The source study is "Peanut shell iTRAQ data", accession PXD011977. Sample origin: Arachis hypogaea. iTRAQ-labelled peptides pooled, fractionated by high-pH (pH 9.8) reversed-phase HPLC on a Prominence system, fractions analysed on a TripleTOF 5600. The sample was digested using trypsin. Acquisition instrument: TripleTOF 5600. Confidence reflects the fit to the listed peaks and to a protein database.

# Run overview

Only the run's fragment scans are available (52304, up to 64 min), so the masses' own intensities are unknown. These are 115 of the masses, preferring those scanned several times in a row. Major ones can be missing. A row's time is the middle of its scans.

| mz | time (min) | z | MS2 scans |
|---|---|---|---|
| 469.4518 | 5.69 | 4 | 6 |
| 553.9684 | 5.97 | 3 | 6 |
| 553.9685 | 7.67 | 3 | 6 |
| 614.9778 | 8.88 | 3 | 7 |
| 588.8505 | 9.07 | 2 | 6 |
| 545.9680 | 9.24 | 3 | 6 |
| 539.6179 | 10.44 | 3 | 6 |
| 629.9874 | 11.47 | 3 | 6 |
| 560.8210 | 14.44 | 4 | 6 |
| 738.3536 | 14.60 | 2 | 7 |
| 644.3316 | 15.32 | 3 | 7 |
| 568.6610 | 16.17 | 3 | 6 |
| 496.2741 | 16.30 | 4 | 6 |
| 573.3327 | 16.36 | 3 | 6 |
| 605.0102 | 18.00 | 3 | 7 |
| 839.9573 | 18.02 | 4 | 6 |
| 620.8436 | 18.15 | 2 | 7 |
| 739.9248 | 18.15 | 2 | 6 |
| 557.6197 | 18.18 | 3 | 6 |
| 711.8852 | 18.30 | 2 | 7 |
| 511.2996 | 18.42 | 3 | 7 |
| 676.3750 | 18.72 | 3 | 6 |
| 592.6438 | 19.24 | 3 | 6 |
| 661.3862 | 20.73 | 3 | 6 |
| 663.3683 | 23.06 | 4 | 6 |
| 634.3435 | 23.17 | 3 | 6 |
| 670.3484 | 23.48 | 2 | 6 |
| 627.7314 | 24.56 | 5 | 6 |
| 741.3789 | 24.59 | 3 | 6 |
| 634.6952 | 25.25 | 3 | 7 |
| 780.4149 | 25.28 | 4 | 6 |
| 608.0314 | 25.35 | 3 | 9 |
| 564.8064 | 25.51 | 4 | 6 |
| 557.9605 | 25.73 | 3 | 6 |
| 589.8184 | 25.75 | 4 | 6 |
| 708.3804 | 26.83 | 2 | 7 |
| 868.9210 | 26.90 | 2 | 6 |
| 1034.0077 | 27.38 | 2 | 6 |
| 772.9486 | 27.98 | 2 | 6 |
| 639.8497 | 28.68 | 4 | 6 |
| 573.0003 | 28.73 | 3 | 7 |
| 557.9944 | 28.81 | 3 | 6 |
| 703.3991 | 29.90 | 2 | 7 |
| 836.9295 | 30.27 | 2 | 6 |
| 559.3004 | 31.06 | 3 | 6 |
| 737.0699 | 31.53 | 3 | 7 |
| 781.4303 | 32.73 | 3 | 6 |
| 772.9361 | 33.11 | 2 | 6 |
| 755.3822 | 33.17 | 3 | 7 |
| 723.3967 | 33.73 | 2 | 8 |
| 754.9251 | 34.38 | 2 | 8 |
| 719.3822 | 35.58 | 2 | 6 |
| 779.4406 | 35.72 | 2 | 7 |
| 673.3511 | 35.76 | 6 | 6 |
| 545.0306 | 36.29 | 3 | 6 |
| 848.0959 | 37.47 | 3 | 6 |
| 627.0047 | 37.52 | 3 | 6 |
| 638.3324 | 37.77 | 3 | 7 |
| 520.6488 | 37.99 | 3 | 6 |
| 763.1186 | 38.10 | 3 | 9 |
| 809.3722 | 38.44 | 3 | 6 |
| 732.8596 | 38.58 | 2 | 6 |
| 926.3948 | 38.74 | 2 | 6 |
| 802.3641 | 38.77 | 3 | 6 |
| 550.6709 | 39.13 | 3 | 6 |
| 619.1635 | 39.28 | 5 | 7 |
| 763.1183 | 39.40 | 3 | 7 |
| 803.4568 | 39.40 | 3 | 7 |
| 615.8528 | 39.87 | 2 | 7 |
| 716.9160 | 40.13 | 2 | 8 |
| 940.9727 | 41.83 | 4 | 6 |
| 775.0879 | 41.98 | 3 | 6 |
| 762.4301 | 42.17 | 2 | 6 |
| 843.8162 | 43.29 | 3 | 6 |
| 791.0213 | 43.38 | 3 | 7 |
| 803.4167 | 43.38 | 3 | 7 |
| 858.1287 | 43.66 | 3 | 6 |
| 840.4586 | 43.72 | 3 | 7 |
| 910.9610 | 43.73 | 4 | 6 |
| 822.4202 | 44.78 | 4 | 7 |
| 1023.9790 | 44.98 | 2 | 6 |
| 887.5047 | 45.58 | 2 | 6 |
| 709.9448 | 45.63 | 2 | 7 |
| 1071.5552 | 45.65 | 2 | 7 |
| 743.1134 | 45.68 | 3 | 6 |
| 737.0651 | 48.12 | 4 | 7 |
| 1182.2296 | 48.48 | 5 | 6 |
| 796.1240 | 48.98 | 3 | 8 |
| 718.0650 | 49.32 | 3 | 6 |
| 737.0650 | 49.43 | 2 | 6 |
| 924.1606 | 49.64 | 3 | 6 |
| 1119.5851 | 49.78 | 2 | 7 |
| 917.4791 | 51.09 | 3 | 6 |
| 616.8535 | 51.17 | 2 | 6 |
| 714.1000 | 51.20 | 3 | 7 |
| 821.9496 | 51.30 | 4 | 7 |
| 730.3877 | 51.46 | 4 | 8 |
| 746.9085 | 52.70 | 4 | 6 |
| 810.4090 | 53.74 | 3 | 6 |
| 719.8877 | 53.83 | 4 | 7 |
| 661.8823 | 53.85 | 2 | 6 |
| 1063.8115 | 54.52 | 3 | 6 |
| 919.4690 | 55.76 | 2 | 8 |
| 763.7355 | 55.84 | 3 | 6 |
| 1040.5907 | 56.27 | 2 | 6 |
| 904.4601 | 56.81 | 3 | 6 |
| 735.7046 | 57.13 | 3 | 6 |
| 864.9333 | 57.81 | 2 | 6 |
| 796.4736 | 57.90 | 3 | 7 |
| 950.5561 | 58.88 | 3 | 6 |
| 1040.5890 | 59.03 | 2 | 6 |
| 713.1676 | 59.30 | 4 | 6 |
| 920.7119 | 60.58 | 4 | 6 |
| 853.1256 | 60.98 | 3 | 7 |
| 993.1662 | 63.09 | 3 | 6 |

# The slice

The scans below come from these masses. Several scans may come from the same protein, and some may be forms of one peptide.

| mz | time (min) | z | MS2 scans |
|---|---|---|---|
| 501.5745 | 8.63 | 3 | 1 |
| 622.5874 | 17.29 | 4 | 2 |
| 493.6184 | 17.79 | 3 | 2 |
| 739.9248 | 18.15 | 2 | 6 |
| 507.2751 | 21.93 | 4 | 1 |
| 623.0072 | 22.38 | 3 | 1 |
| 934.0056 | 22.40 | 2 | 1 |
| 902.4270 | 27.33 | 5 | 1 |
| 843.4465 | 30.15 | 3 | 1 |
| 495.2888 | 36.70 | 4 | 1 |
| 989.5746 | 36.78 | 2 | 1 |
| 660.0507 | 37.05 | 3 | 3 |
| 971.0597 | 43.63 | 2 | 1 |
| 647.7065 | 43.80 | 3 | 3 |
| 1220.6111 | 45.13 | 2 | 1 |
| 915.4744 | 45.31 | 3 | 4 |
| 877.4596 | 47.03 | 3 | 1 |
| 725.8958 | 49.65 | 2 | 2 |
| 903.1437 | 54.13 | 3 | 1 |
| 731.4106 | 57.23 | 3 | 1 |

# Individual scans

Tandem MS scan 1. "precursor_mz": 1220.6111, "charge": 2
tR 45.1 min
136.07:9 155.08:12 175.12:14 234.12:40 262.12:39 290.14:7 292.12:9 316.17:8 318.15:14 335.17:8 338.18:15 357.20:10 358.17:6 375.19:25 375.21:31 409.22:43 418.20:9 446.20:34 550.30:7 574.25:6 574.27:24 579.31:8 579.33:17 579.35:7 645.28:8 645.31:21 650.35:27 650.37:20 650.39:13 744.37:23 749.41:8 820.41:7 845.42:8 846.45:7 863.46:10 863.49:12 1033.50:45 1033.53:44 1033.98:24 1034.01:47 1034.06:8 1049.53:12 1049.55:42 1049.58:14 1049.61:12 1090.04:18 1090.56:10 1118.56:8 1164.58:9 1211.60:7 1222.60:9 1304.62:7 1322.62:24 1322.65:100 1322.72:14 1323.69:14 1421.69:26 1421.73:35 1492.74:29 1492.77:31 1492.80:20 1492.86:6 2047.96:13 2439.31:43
Identified fragments:
1322.65	y12
1033.50	y19++
409.22	y3
1049.55	y9
234.12	a2
262.12	b2
1421.73	y13
446.20	internal PGYQ
375.21	b3
1492.74	y14
650.37	y6
1090.04	y20++
579.33	y5
338.18	y2
175.12	y1
318.15	internal PGY
2047.96	y19-H2O
155.08	internal PG
357.20	b3-H2O
863.46	y8
1090.56	a10
136.07	immonium Y
1164.58	y10
1118.56	b10
1304.62	y12-H2O
1211.60	prec-H2O++
846.45	y8-NH3
820.41	b7
358.17	b3-NH3
Putative IDs:
1. NFLPGYQQAVTGDWNVAGIAYR (confidence 0.99)
From: Formate dehydrogenase, mitochondrial (Ahy_A05g022553, A0A444Z225)

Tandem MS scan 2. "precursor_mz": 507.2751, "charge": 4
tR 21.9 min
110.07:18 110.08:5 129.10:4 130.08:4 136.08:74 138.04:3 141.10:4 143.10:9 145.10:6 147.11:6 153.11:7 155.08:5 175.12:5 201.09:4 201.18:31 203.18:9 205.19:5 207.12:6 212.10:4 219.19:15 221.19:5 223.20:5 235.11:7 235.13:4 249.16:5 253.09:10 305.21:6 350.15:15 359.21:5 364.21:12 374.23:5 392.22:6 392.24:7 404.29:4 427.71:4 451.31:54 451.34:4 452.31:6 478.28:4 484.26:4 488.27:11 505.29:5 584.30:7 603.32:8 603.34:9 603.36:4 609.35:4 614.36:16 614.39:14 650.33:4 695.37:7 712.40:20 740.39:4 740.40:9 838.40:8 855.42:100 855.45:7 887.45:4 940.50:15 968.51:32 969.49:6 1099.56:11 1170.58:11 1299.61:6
Identified fragments:
855.42	b5
136.08	immonium Y
451.31	y1
968.51	b6
712.40	a4
110.07	immonium H
488.27	b2-H2O
1099.56	b7
1170.58	b8
253.09	internal HD
603.34	b3
740.40	b4
838.40	b5-NH3
392.24	b1
1299.61	b9
212.10	internal NP
201.09	internal AE
Putative IDs:
1. (itraq8)-SNPHDIMAEIYK(itraq8) (confidence 0.99)
From: Peptidase C1A papain C-terminal domain-containing protein (Ahy_A06g027243, A0A445CN03)

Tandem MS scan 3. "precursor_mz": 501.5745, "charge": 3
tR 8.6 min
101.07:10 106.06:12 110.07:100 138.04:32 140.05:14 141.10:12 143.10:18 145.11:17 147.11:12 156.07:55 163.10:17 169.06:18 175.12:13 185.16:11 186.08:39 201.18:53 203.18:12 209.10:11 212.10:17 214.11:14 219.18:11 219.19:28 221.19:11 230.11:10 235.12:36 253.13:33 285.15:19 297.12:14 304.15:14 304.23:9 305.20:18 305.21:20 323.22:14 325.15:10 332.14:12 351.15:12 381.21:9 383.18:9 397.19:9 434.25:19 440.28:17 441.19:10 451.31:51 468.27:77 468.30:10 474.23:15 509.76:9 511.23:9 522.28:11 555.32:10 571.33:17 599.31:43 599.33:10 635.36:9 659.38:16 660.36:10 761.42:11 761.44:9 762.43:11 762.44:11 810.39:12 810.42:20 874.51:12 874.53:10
Identified fragments:
110.07	immonium H
468.27	b1
156.07	y1
599.31	b2
235.12	y2-H2O
253.13	y2
810.42	b4
571.33	a2
440.28	a1
474.23	b5++
509.76	b6++
Putative IDs:
1. (itraq8)-YMPNHAMTPH (confidence 0.99)
From: Formate dehydrogenase, mitochondrial (Ahy_A05g022553, A0A444Z225)

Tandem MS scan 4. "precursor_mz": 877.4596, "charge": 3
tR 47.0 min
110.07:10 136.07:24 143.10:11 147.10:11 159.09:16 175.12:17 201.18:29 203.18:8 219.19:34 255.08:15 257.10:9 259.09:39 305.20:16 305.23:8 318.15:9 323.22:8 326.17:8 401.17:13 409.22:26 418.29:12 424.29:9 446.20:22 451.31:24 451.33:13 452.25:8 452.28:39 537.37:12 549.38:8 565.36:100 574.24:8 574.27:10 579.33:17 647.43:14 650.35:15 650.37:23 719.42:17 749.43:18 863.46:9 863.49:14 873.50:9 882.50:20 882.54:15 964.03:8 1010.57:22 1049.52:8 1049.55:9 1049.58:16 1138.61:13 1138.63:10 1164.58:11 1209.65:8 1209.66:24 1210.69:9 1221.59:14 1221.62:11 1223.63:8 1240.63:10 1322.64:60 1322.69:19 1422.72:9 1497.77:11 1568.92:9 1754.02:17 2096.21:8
Relative to scan 1, this peptide measures about 190.15 Da heavier. Shared peaks include that scan's y1, y3, y5, y6, y8, y9, y10 and y12. Moved by the same mass: that scan's b3 to 565.36 (b2 here), b7 to 1010.57 (b6 here).
Identified fragments:
565.36	b2
1322.64	y12
452.28	b1
409.22	y3
136.07	immonium Y
1209.66	b8
650.37	y6
446.20	internal PGYQ
1010.57	b6
882.50	b5
749.43	y7
579.33	y5
175.12	y1
159.09	immonium W
1221.59	y11
1138.61	b7
537.37	a2
1164.58	y10
574.27	y10-NH3++
1049.55	y9
424.29	a1
318.15	internal PGY
863.46	y8
Putative IDs:
1. (itraq8)-FLPGYQQAVTGDWNVAGIAYR (confidence 0.99)
From: Formate dehydrogenase, mitochondrial (Ahy_A05g022553, A0A444Z225)

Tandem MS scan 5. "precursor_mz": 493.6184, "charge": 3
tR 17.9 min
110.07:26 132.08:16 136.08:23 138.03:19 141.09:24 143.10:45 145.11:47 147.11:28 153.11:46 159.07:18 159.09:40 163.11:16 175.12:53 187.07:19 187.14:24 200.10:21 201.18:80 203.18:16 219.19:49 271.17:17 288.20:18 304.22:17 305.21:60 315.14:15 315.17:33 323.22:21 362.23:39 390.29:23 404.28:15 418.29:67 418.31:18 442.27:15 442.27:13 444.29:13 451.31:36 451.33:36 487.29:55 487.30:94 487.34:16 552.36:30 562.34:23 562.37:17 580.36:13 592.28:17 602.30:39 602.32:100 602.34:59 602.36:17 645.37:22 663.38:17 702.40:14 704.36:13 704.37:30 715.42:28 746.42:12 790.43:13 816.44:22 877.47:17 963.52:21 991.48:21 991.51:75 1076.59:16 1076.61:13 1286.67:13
Identified fragments:
602.32	y5
487.30	y4
418.29	b1
305.21	intact tag
175.12	y1
715.42	y6
390.29	a1
562.34	b3
816.44	y7
645.37	b4-H2O
288.20	y2
271.17	y2-NH3
746.42	b5-H2O
Putative IDs:
1. (itraq8)-ISGTTIDAQLR (confidence 0.99)
From: Formate dehydrogenase, mitochondrial (Ahy_A05g022553, A0A444Z225)

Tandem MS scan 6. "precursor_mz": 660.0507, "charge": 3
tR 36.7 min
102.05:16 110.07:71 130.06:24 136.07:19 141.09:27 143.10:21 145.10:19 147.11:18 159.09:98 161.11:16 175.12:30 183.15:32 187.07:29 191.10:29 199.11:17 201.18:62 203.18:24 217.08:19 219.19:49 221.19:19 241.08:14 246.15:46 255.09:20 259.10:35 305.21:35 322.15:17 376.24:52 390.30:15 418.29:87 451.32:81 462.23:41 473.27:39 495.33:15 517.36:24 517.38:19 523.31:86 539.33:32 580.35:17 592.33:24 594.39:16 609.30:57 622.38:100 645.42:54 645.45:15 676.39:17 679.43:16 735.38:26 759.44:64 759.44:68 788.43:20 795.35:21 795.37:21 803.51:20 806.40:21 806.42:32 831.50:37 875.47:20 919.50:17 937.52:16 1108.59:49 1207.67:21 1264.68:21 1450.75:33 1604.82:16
Identified fragments:
159.09	immonium W
418.29	b1
451.32	y1
645.42	b3
831.50	b4
305.21	intact tag
517.36	b2
580.35	y2
919.50	y5-H2O
937.52	y5
102.05	immonium E
679.43	y3
390.30	a1
Putative IDs:
1. (itraq8)-LVQWPIEEVEK(itraq8) (confidence 0.99)
From: Beta-fructofuranosidase, insoluble isoenzyme (Ahy_A06g030687, A0A445CX21)
Probably mixed in: (itraq8)-AFVHWYVGEGMEEGEFSEAR (4+), giving y1 175.12, y2 246.15, y4 462.23, b2 523.31, b4 759.44, b6 1108.59, b8 1264.68

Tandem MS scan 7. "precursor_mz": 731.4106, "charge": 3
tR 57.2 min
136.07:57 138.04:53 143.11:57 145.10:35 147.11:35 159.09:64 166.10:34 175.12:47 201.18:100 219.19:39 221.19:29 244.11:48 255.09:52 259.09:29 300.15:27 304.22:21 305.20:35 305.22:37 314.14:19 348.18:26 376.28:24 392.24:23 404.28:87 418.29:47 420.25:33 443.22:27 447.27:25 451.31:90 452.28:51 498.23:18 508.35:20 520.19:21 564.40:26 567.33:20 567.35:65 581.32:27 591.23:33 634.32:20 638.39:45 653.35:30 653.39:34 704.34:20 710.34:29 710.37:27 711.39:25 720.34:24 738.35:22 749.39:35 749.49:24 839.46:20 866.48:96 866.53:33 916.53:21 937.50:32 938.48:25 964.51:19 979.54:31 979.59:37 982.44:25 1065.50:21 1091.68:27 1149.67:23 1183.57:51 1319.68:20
Identified fragments:
866.48	b5
451.31	y1
404.28	b1
567.35	b2
159.09	immonium W
136.07	immonium Y
638.39	b3
979.59	b6
1149.67	b8
839.46	y4
Putative IDs:
1. (itraq8)-VYALDLLGFGWSDK(itraq8) (confidence 0.99)
From: AB hydrolase-1 domain-containing protein (Ahy_B01g052499, A0A445APM7)

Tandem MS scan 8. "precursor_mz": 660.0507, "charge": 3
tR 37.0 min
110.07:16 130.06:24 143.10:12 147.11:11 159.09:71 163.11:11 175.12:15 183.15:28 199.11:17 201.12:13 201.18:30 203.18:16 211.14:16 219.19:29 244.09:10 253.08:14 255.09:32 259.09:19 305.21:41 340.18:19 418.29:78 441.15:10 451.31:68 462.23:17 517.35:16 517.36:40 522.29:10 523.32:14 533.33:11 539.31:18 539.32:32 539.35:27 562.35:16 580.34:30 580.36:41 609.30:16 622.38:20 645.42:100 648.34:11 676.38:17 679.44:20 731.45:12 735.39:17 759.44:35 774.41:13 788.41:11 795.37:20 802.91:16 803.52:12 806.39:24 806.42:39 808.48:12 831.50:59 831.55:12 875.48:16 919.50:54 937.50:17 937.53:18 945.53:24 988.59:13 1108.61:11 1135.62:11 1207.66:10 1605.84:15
The same precursor as scan 6 and at about the same time. Recurring here: that scan's b1, b2, b3, b4, y1, y2, y3 and y5.
Identified fragments:
645.42	b3
418.29	b1
159.09	immonium W
451.31	y1
831.50	b4
919.50	y5-H2O
305.21	intact tag
580.36	y2
517.36	b2
679.44	y3
340.18	internal PIE
937.53	y5
562.35	y2-H2O
808.48	y4
Putative IDs:
1. (itraq8)-LVQWPIEEVEK(itraq8) (confidence 0.99)
From: Beta-fructofuranosidase, insoluble isoenzyme (Ahy_A06g030687, A0A445CX21)

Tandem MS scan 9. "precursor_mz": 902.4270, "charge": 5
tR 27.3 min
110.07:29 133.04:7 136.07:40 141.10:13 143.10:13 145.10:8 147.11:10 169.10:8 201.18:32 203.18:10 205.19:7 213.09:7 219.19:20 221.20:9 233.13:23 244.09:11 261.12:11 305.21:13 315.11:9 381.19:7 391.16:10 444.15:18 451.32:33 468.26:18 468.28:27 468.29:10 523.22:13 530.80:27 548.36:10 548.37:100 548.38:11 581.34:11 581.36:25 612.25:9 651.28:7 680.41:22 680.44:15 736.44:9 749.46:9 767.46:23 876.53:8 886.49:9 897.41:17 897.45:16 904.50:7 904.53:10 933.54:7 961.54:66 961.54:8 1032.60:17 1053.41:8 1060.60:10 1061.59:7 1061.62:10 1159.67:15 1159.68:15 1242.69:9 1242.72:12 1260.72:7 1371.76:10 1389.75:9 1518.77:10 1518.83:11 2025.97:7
Identified fragments:
548.37	y2
136.07	immonium Y
451.32	y1
110.07	immonium H
530.80	b7++
468.28	b1
581.36	b2
233.13	internal PY-CO
767.46	b4
444.15	internal PGC(cam)E
897.45	b13++
680.44	b3
1159.68	b8
523.22	internal DPYF
1242.72	b9-H2O
1518.83	b11
261.12	internal PY
244.09	internal DQ
904.53	b5
1371.76	b10-H2O
1060.60	b7
391.16	internal FDQ
1389.75	b10
315.11	internal PGC(cam)
886.49	b5-H2O
736.44	y4
749.46	b4-H2O
961.54	b6
876.53	a5
169.10	internal PA
213.09	internal DP
1260.72	b9
381.19	internal VSHG
651.28	internal PYFDQ
933.54	a6
Putative IDs:
1. (itraq8)-YLVSHGVVTEEC(cam)DPYFDQIGC(cam)SHPGC(cam)EPAYSTPK(itraq8) (confidence 0.90)
From: Peptidase C1A papain C-terminal domain-containing protein (Ahy_A06g027243, A0A445CN03)

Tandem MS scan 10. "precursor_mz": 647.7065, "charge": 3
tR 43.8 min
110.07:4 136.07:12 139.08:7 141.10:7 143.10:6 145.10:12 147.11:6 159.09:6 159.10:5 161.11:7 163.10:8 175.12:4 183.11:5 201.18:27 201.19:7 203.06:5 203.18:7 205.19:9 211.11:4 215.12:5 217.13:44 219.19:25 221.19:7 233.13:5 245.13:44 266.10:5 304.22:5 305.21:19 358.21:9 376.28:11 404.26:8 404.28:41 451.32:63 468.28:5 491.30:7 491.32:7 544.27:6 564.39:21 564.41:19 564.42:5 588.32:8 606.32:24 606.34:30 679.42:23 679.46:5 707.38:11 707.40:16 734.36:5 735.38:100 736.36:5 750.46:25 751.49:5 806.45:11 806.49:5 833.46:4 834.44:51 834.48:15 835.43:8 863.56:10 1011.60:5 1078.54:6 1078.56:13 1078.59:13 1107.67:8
Identified fragments:
735.38	b4
451.32	y1
834.44	b5
217.13	internal PF-CO
245.13	internal PF
404.28	b1
606.34	b3
750.46	y4
679.42	y3
564.41	y2
305.21	intact tag
1078.56	b7
806.45	a5
376.28	a1
863.56	y5
588.32	b3-H2O
1107.67	y7
491.32	b2
544.27	internal PFLAD
203.06	internal SD
Putative IDs:
1. (itraq8)-VSDEVPFLADLK(itraq8) (confidence 0.99)
From: dihydroxy-acid dehydratase (Ahy_A04g021271, A0A445DJW8)

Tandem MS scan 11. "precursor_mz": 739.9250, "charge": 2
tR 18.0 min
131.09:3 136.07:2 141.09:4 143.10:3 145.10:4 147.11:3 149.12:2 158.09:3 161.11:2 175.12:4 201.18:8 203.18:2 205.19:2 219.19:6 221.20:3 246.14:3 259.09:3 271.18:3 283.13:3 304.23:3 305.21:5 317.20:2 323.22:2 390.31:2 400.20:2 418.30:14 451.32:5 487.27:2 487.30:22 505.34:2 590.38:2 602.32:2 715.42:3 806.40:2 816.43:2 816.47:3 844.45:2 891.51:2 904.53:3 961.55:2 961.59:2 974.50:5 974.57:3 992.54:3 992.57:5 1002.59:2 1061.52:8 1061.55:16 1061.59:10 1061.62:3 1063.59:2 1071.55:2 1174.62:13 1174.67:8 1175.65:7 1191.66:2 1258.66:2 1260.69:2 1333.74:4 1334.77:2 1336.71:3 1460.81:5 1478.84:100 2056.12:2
Same neutral mass as scan 5, in a different charge state and at about the same time. The peaks in common include that scan's b1, y1, y4, y5 and y6.
Identified fragments:
487.30	y4
1061.55	y10
418.30	b1
1174.62	b9-NH3
992.57	b7
175.12	y1
158.09	y1-NH3
271.18	y2-NH3
715.42	y6
816.47	y7
602.32	y5
1063.59	b8
1191.66	b9
390.31	a1
Putative IDs:
1. (itraq8)-ISGTTIDAQLR (confidence 0.99)
From: Formate dehydrogenase, mitochondrial (Ahy_A05g022553, A0A444Z225)

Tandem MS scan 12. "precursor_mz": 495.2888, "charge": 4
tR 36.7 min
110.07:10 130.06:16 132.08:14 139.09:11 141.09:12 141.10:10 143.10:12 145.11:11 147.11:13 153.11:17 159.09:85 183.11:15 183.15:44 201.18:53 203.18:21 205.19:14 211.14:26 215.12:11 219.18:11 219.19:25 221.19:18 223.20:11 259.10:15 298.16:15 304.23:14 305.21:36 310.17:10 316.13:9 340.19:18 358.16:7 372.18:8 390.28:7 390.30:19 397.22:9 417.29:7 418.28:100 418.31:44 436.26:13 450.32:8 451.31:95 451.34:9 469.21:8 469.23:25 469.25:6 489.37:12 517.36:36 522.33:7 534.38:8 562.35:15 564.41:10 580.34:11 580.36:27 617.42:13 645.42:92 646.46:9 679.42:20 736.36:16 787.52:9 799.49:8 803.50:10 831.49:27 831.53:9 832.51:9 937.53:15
Same neutral mass as scan 6, at another charge and at about the same time. Shared peaks include that scan's b2, b3, b4, y1, y2, y3 and y5.
Identified fragments:
451.31	y1
645.42	b3
159.09	immonium W
305.21	intact tag
517.36	b2
580.36	y2
831.49	b4
679.42	y3
390.30	a1
562.35	y2-H2O
937.53	y5
617.42	a3
489.37	a2
803.50	a4
397.22	internal WPI
469.25	y5++
Putative IDs:
1. (itraq8)-LVQWPIEEVEK(itraq8) (confidence 0.99)
From: Beta-fructofuranosidase, insoluble isoenzyme (Ahy_A06g030687, A0A445CX21)

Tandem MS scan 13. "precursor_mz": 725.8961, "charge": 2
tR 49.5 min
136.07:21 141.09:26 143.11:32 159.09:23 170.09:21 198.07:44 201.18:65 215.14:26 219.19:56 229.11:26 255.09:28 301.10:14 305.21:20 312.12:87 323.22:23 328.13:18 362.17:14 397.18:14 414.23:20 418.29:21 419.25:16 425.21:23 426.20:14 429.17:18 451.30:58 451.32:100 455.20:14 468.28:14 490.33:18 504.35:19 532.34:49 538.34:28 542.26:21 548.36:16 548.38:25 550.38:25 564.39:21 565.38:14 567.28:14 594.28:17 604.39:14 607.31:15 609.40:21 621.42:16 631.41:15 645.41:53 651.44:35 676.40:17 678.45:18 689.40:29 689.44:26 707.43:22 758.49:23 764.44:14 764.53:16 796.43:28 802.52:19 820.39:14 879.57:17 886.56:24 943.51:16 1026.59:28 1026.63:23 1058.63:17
Identified fragments: -
Putative IDs: no confident match

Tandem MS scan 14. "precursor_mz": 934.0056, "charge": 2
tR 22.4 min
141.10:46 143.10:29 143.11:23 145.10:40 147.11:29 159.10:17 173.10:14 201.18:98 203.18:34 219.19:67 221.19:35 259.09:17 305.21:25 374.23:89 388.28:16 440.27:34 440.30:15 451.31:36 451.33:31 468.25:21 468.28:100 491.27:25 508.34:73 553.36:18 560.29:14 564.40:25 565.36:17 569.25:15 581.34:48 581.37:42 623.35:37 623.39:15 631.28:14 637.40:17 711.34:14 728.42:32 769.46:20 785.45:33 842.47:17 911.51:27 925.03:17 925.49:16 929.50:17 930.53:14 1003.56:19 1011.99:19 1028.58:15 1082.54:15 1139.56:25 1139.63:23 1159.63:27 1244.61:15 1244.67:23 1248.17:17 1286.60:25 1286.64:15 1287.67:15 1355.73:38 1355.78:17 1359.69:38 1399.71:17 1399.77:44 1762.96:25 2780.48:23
Identified fragments:
468.28	b1
508.34	y2
581.37	b2
1359.69	b10
785.45	b4
728.42	b3
451.33	y1
553.36	a2
1399.71	y11
929.50	b6
842.47	b5
925.49	prec-NH3++
1028.58	b7
1286.64	y10
1082.54	y8
Putative IDs:
1. (itraq8)-YLFGGSVTDDGK(itraq8) (confidence 0.99)
From: Prolyl endopeptidase (Ahy_A07g034786, A0A445CCQ1)

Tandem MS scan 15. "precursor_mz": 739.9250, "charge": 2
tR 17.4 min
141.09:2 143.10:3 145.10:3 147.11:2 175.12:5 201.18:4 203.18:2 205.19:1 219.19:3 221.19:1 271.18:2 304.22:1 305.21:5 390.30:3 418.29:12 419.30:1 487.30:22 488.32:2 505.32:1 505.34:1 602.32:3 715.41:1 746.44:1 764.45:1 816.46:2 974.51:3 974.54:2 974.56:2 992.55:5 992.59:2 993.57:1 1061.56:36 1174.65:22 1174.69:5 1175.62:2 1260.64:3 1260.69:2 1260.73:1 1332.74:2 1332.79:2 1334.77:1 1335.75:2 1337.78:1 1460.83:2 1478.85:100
Same precursor as scan 11. The peaks in common include scan 11's b1, b7, y1, y4, y5, y6, y7 and y10.
Identified fragments:
1478.85	prec
1061.56	y10
487.30	y4
418.29	b1
992.55	b7
175.12	y1
305.21	intact tag
390.30	a1
602.32	y5
974.54	y9
271.18	y2-NH3
816.46	y7
746.44	b5-H2O
715.41	y6
505.34	b2
764.45	b5
Putative IDs:
1. (itraq8)-ISGTTIDAQLR (confidence 0.99)
From: Formate dehydrogenase, mitochondrial (Ahy_A05g022553, A0A444Z225)

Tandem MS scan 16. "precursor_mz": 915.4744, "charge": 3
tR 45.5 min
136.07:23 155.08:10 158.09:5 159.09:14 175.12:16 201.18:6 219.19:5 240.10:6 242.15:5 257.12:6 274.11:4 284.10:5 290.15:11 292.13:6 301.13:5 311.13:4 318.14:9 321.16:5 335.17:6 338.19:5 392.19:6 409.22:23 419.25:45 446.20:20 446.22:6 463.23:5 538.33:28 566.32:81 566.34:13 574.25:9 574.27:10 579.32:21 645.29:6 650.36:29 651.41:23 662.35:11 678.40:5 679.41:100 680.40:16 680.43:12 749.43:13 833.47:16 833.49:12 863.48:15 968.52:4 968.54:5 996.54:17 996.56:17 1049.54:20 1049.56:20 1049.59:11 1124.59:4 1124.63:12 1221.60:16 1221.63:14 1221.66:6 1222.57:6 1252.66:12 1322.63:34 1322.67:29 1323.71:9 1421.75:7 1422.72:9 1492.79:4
Against scan 1, this peptide measures about 304.19 Da heavier. The peaks in common include that scan's y1, y2, y3, y5, y6, y9 and y12. Moved by the same mass: scan 1's b2 to 566.32, b3 to 679.41, b7 to 1124.59.
Identified fragments:
679.41	b3
566.32	b2
419.25	b1
1322.63	y12
650.36	y6
538.33	a2
136.07	immonium Y
651.41	a3
409.22	y3
579.32	y5
1049.56	y9
446.20	internal PGYQ
996.54	b6
1221.60	y11
175.12	y1
833.47	b5
863.48	y8
159.09	immonium W
749.43	y7
1252.66	b8
318.14	internal PGY
1323.71	b9
392.19	y3-NH3
292.13	internal YQ
242.15	internal AGI
321.16	y2-NH3
338.19	y2
158.09	y1-NH3
1124.59	b7
Putative IDs:
1. (itraq8)-NFLPGYQQAVTGDWNVAGIAYR (confidence 0.99)
From: Formate dehydrogenase, mitochondrial (Ahy_A05g022553, A0A444Z225)

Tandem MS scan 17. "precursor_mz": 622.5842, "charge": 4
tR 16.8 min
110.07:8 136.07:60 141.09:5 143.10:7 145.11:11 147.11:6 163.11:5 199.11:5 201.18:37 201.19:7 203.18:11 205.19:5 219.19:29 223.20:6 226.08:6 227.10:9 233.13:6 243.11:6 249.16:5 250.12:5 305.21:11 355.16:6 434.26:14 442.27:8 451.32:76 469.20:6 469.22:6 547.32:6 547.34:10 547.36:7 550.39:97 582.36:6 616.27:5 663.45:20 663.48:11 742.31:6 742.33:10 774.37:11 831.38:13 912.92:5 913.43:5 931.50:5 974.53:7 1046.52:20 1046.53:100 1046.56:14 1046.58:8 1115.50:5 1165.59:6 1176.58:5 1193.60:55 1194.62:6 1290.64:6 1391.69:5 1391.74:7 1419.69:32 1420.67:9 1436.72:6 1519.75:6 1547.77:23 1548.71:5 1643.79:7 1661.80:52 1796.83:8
Identified fragments:
1046.53	b6
550.39	y2
451.32	y1
136.07	immonium Y
1193.60	b7
1661.80	b11
1419.69	b9
1547.77	b10
663.48	y3
774.37	b10++
227.10	internal PE
110.07	immonium H
442.27	b1
1643.79	b11-H2O
1290.64	b8
355.16	internal PEQ
243.11	internal QN
469.20	internal PEQN
1519.75	a10
199.11	internal PE-CO
912.92	b12++
931.50	b5
1176.58	b7-NH3
1391.69	a9
Putative IDs:
1. (itraq8)-HFRGEDFPEQNYIVK(itraq8) (confidence 0.99)
From: Formate dehydrogenase, mitochondrial (Ahy_A05g022553, A0A444Z225)

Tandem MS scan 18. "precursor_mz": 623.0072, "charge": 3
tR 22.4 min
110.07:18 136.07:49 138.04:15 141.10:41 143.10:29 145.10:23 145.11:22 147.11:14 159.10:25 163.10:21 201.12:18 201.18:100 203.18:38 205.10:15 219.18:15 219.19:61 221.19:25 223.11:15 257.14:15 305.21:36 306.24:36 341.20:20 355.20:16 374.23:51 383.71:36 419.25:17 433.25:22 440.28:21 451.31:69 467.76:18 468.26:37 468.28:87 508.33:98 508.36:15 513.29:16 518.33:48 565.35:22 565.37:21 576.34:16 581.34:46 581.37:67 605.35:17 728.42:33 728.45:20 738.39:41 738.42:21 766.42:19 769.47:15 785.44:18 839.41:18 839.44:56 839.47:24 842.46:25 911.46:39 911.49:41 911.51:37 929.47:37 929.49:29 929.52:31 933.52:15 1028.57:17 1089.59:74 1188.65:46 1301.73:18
Same neutral mass as scan 14, at another charge and at about the same time. Recurring here: scan 14's b1, b3, b4, b5, b6, b7, y1 and y2.
Identified fragments:
508.33	y2
468.28	b1
451.31	y1
839.44	y5
136.07	immonium Y
911.49	b6-H2O
738.39	y4
728.42	b3
929.49	b6
842.46	b5
440.28	a1
785.44	b4
605.35	y3-H2O
1028.57	b7
Putative IDs:
1. (itraq8)-YLFGGSVTDDGK(itraq8) (confidence 0.99)
From: Prolyl endopeptidase (Ahy_A07g034786, A0A445CCQ1)

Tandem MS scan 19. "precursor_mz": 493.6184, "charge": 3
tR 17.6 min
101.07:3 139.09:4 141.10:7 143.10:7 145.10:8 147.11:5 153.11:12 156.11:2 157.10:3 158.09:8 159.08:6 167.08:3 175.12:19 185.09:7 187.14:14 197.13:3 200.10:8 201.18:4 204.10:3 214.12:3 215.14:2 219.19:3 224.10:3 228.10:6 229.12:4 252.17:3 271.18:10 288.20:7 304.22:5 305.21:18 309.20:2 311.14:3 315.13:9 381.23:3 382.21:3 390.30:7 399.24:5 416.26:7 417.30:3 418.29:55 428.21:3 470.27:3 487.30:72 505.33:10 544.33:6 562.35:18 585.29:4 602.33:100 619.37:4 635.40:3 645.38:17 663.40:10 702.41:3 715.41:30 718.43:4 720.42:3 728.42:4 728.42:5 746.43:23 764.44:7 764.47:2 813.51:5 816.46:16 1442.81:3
Same precursor as scan 5 and at about the same time. Shared peaks include that scan's b1, b3, y1, y2, y4, y5, y6 and y7.
Identified fragments:
602.33	y5
487.30	y4
418.29	b1
715.41	y6
746.43	b5-H2O
175.12	y1
562.35	b3
305.21	intact tag
645.38	b4-H2O
816.46	y7
187.14	internal TI-CO
505.33	b2
663.40	b4
271.18	y2-NH3
315.13	internal DAQ
200.10	internal AQ
158.09	y1-NH3
416.26	y3
764.44	b5
288.20	y2
390.30	a1
159.08	internal GT
544.33	b3-H2O
399.24	y3-NH3
229.12	internal ID
585.29	y5-NH3
101.07	immonium Q
635.40	a4
197.13	internal TI-H2O
470.27	y4-NH3
428.21	internal IDAQ
215.14	internal TI
Putative IDs:
1. (itraq8)-ISGTTIDAQLR (confidence 0.99)
From: Formate dehydrogenase, mitochondrial (Ahy_A05g022553, A0A444Z225)

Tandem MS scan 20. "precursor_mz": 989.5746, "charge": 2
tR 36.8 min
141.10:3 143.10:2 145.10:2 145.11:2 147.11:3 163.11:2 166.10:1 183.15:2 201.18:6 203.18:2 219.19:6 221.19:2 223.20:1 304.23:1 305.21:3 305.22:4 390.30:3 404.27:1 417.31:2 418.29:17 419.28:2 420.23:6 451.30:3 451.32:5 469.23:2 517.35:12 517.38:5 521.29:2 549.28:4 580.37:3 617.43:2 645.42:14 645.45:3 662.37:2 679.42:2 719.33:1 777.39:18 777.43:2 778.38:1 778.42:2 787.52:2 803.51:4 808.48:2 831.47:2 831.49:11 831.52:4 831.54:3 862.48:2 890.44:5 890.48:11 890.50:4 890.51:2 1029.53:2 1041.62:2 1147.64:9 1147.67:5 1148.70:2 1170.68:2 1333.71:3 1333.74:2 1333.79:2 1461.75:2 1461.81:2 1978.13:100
The same neutral mass as scan 6, at another charge and at about the same time. The peaks in common include scan 6's b1, b3, b4, y1, y2 and y3.
Identified fragments:
1978.13	prec
418.29	b1
645.42	b3
831.49	b4
1147.64	y7
451.32	y1
803.51	a4
580.37	y2
390.30	a1
1333.74	y8
1461.81	y9
469.23	internal PIEE
808.48	y4
679.42	y3
1170.68	b7
617.43	a3
Putative IDs:
1. (itraq8)-LVQWPIEEVEK(itraq8) (confidence 0.99)
From: Beta-fructofuranosidase, insoluble isoenzyme (Ahy_A06g030687, A0A445CX21)

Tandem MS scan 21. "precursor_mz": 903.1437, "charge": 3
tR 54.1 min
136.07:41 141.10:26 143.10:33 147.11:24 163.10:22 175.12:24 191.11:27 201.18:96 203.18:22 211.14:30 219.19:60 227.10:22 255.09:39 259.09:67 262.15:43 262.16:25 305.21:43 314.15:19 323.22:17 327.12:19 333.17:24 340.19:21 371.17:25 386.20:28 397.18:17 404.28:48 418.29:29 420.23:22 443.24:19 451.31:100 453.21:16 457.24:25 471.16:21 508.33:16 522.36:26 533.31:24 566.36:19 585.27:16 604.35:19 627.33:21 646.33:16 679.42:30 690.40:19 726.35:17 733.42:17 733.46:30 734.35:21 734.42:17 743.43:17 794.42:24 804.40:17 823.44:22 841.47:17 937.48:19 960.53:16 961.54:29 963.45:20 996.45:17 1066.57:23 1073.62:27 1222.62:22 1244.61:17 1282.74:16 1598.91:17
Identified fragments:
262.15	y2
305.21	intact tag
418.29	b1
175.12	y1
1222.62	y10
734.35	y6
734.42	b7-H2O++
743.43	b7++
1598.91	b8
996.45	y8
Putative IDs:
1. (itraq8)-ITK(itraq8)EEFELIFDELDDSR (confidence 0.90)
From: EF-hand domain-containing protein (Ahy_B08g093496, A0A444Y688)

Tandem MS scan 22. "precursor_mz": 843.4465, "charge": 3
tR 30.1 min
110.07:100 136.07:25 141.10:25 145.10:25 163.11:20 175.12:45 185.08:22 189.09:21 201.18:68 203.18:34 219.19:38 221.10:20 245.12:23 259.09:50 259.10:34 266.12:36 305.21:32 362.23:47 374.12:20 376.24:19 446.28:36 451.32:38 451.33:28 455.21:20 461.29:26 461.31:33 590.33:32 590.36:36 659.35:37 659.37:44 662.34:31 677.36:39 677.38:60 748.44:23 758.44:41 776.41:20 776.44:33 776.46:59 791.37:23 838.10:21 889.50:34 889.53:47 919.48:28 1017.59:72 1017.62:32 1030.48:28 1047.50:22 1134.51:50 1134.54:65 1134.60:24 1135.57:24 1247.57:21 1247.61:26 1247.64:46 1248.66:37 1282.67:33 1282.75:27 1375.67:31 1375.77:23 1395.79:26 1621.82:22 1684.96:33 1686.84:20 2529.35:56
Identified fragments: -
Putative IDs: none found

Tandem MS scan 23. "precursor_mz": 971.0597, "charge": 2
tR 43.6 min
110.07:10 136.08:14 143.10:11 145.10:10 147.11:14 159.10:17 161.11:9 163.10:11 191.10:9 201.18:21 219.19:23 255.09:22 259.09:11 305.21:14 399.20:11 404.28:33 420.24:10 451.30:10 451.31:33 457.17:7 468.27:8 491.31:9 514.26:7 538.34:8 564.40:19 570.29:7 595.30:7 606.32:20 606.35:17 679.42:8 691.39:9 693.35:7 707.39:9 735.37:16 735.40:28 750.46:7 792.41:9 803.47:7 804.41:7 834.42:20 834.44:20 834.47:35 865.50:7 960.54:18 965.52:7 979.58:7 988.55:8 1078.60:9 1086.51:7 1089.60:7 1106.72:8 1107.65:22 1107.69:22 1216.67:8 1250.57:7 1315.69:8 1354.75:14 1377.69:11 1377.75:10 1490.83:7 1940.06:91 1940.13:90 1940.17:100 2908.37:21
Same neutral mass as scan 10, at another charge and at about the same time. Recurring here: that scan's b3, b4, b5, y1, y2, y3, y4 and y7.
Identified fragments:
404.28	b1
451.31	y1
735.40	b4
1107.65	y7
834.44	b5
564.40	y2
606.35	b3
305.21	intact tag
1377.75	b10
491.31	b2
679.42	y3
750.46	y4
1490.83	b11
Putative IDs:
1. (itraq8)-VSDEVPFLADLK(itraq8) (confidence 0.99)
From: dihydroxy-acid dehydratase (Ahy_A04g021271, A0A445DJW8)

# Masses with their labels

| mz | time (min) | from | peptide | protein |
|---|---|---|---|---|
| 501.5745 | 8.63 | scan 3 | (itraq8)-YMPNHAMTPH | Formate dehydrogenase, mitochondrial (A0A444Z225) |
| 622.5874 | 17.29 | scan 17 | (itraq8)-HFRGEDFPEQNYIVK(itraq8) | Formate dehydrogenase, mitochondrial (A0A444Z225) |
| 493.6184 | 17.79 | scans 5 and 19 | (itraq8)-ISGTTIDAQLR | Formate dehydrogenase, mitochondrial (A0A444Z225) |
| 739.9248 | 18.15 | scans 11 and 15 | (itraq8)-ISGTTIDAQLR | Formate dehydrogenase, mitochondrial (A0A444Z225) |
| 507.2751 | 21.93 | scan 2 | (itraq8)-SNPHDIMAEIYK(itraq8) | Peptidase C1A papain C-terminal domain-containing protein (A0A445CN03) |
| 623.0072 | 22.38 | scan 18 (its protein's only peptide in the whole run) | (itraq8)-YLFGGSVTDDGK(itraq8) | Prolyl endopeptidase (A0A445CCQ1) (rests on one peptide) |
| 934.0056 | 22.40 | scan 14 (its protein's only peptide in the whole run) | (itraq8)-YLFGGSVTDDGK(itraq8) | Prolyl endopeptidase (A0A445CCQ1) (rests on one peptide) |
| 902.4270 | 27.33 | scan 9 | (itraq8)-YLVSHGVVTEEC(cam)DPYFDQIGC(cam)SHPGC(cam)EPAYSTPK(itraq8) | Peptidase C1A papain C-terminal domain-containing protein (A0A445CN03) |
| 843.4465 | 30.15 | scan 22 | unknown | - |
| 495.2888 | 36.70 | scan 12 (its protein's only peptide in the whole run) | (itraq8)-LVQWPIEEVEK(itraq8) | Beta-fructofuranosidase, insoluble isoenzyme (A0A445CX21) (rests on one peptide) |
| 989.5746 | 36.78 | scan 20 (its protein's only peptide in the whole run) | (itraq8)-LVQWPIEEVEK(itraq8) | Beta-fructofuranosidase, insoluble isoenzyme (A0A445CX21) (rests on one peptide) |
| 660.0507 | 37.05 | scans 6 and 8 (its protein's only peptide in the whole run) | (itraq8)-LVQWPIEEVEK(itraq8) | Beta-fructofuranosidase, insoluble isoenzyme (A0A445CX21) (rests on one peptide) |
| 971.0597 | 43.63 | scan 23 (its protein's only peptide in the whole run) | (itraq8)-VSDEVPFLADLK(itraq8) | dihydroxy-acid dehydratase (A0A445DJW8) (rests on one peptide) |
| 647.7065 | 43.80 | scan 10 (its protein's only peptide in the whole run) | (itraq8)-VSDEVPFLADLK(itraq8) | dihydroxy-acid dehydratase (A0A445DJW8) (rests on one peptide) |
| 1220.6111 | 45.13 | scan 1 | NFLPGYQQAVTGDWNVAGIAYR | Formate dehydrogenase, mitochondrial (A0A444Z225) |
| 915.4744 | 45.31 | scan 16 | (itraq8)-NFLPGYQQAVTGDWNVAGIAYR | Formate dehydrogenase, mitochondrial (A0A444Z225) |
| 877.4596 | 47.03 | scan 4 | (itraq8)-FLPGYQQAVTGDWNVAGIAYR | Formate dehydrogenase, mitochondrial (A0A444Z225) |
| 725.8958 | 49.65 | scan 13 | unknown | - |
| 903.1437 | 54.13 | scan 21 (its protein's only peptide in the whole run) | (itraq8)-ITK(itraq8)EEFELIFDELDDSR | EF-hand domain-containing protein (A0A444Y688) (rests on one peptide) |
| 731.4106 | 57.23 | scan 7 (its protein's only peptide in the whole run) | (itraq8)-VYALDLLGFGWSDK(itraq8) | AB hydrolase-1 domain-containing protein (A0A445APM7) (rests on one peptide) |

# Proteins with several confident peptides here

- Scans 1, 3, 4, 5, 11, 15, 16, 17 and 19: 5 peptides of Formate dehydrogenase, mitochondrial (Ahy_A05g022553, A0A444Z225). These scans cover residues 169-190, 328-348 and 360-374 of its 383 residues.
- Scans 2 and 9: 2 peptides of Peptidase C1A papain C-terminal domain-containing protein (Ahy_A06g027243, A0A445CN03). These scans cover residues 145-178 and 205-216 of its 324 residues.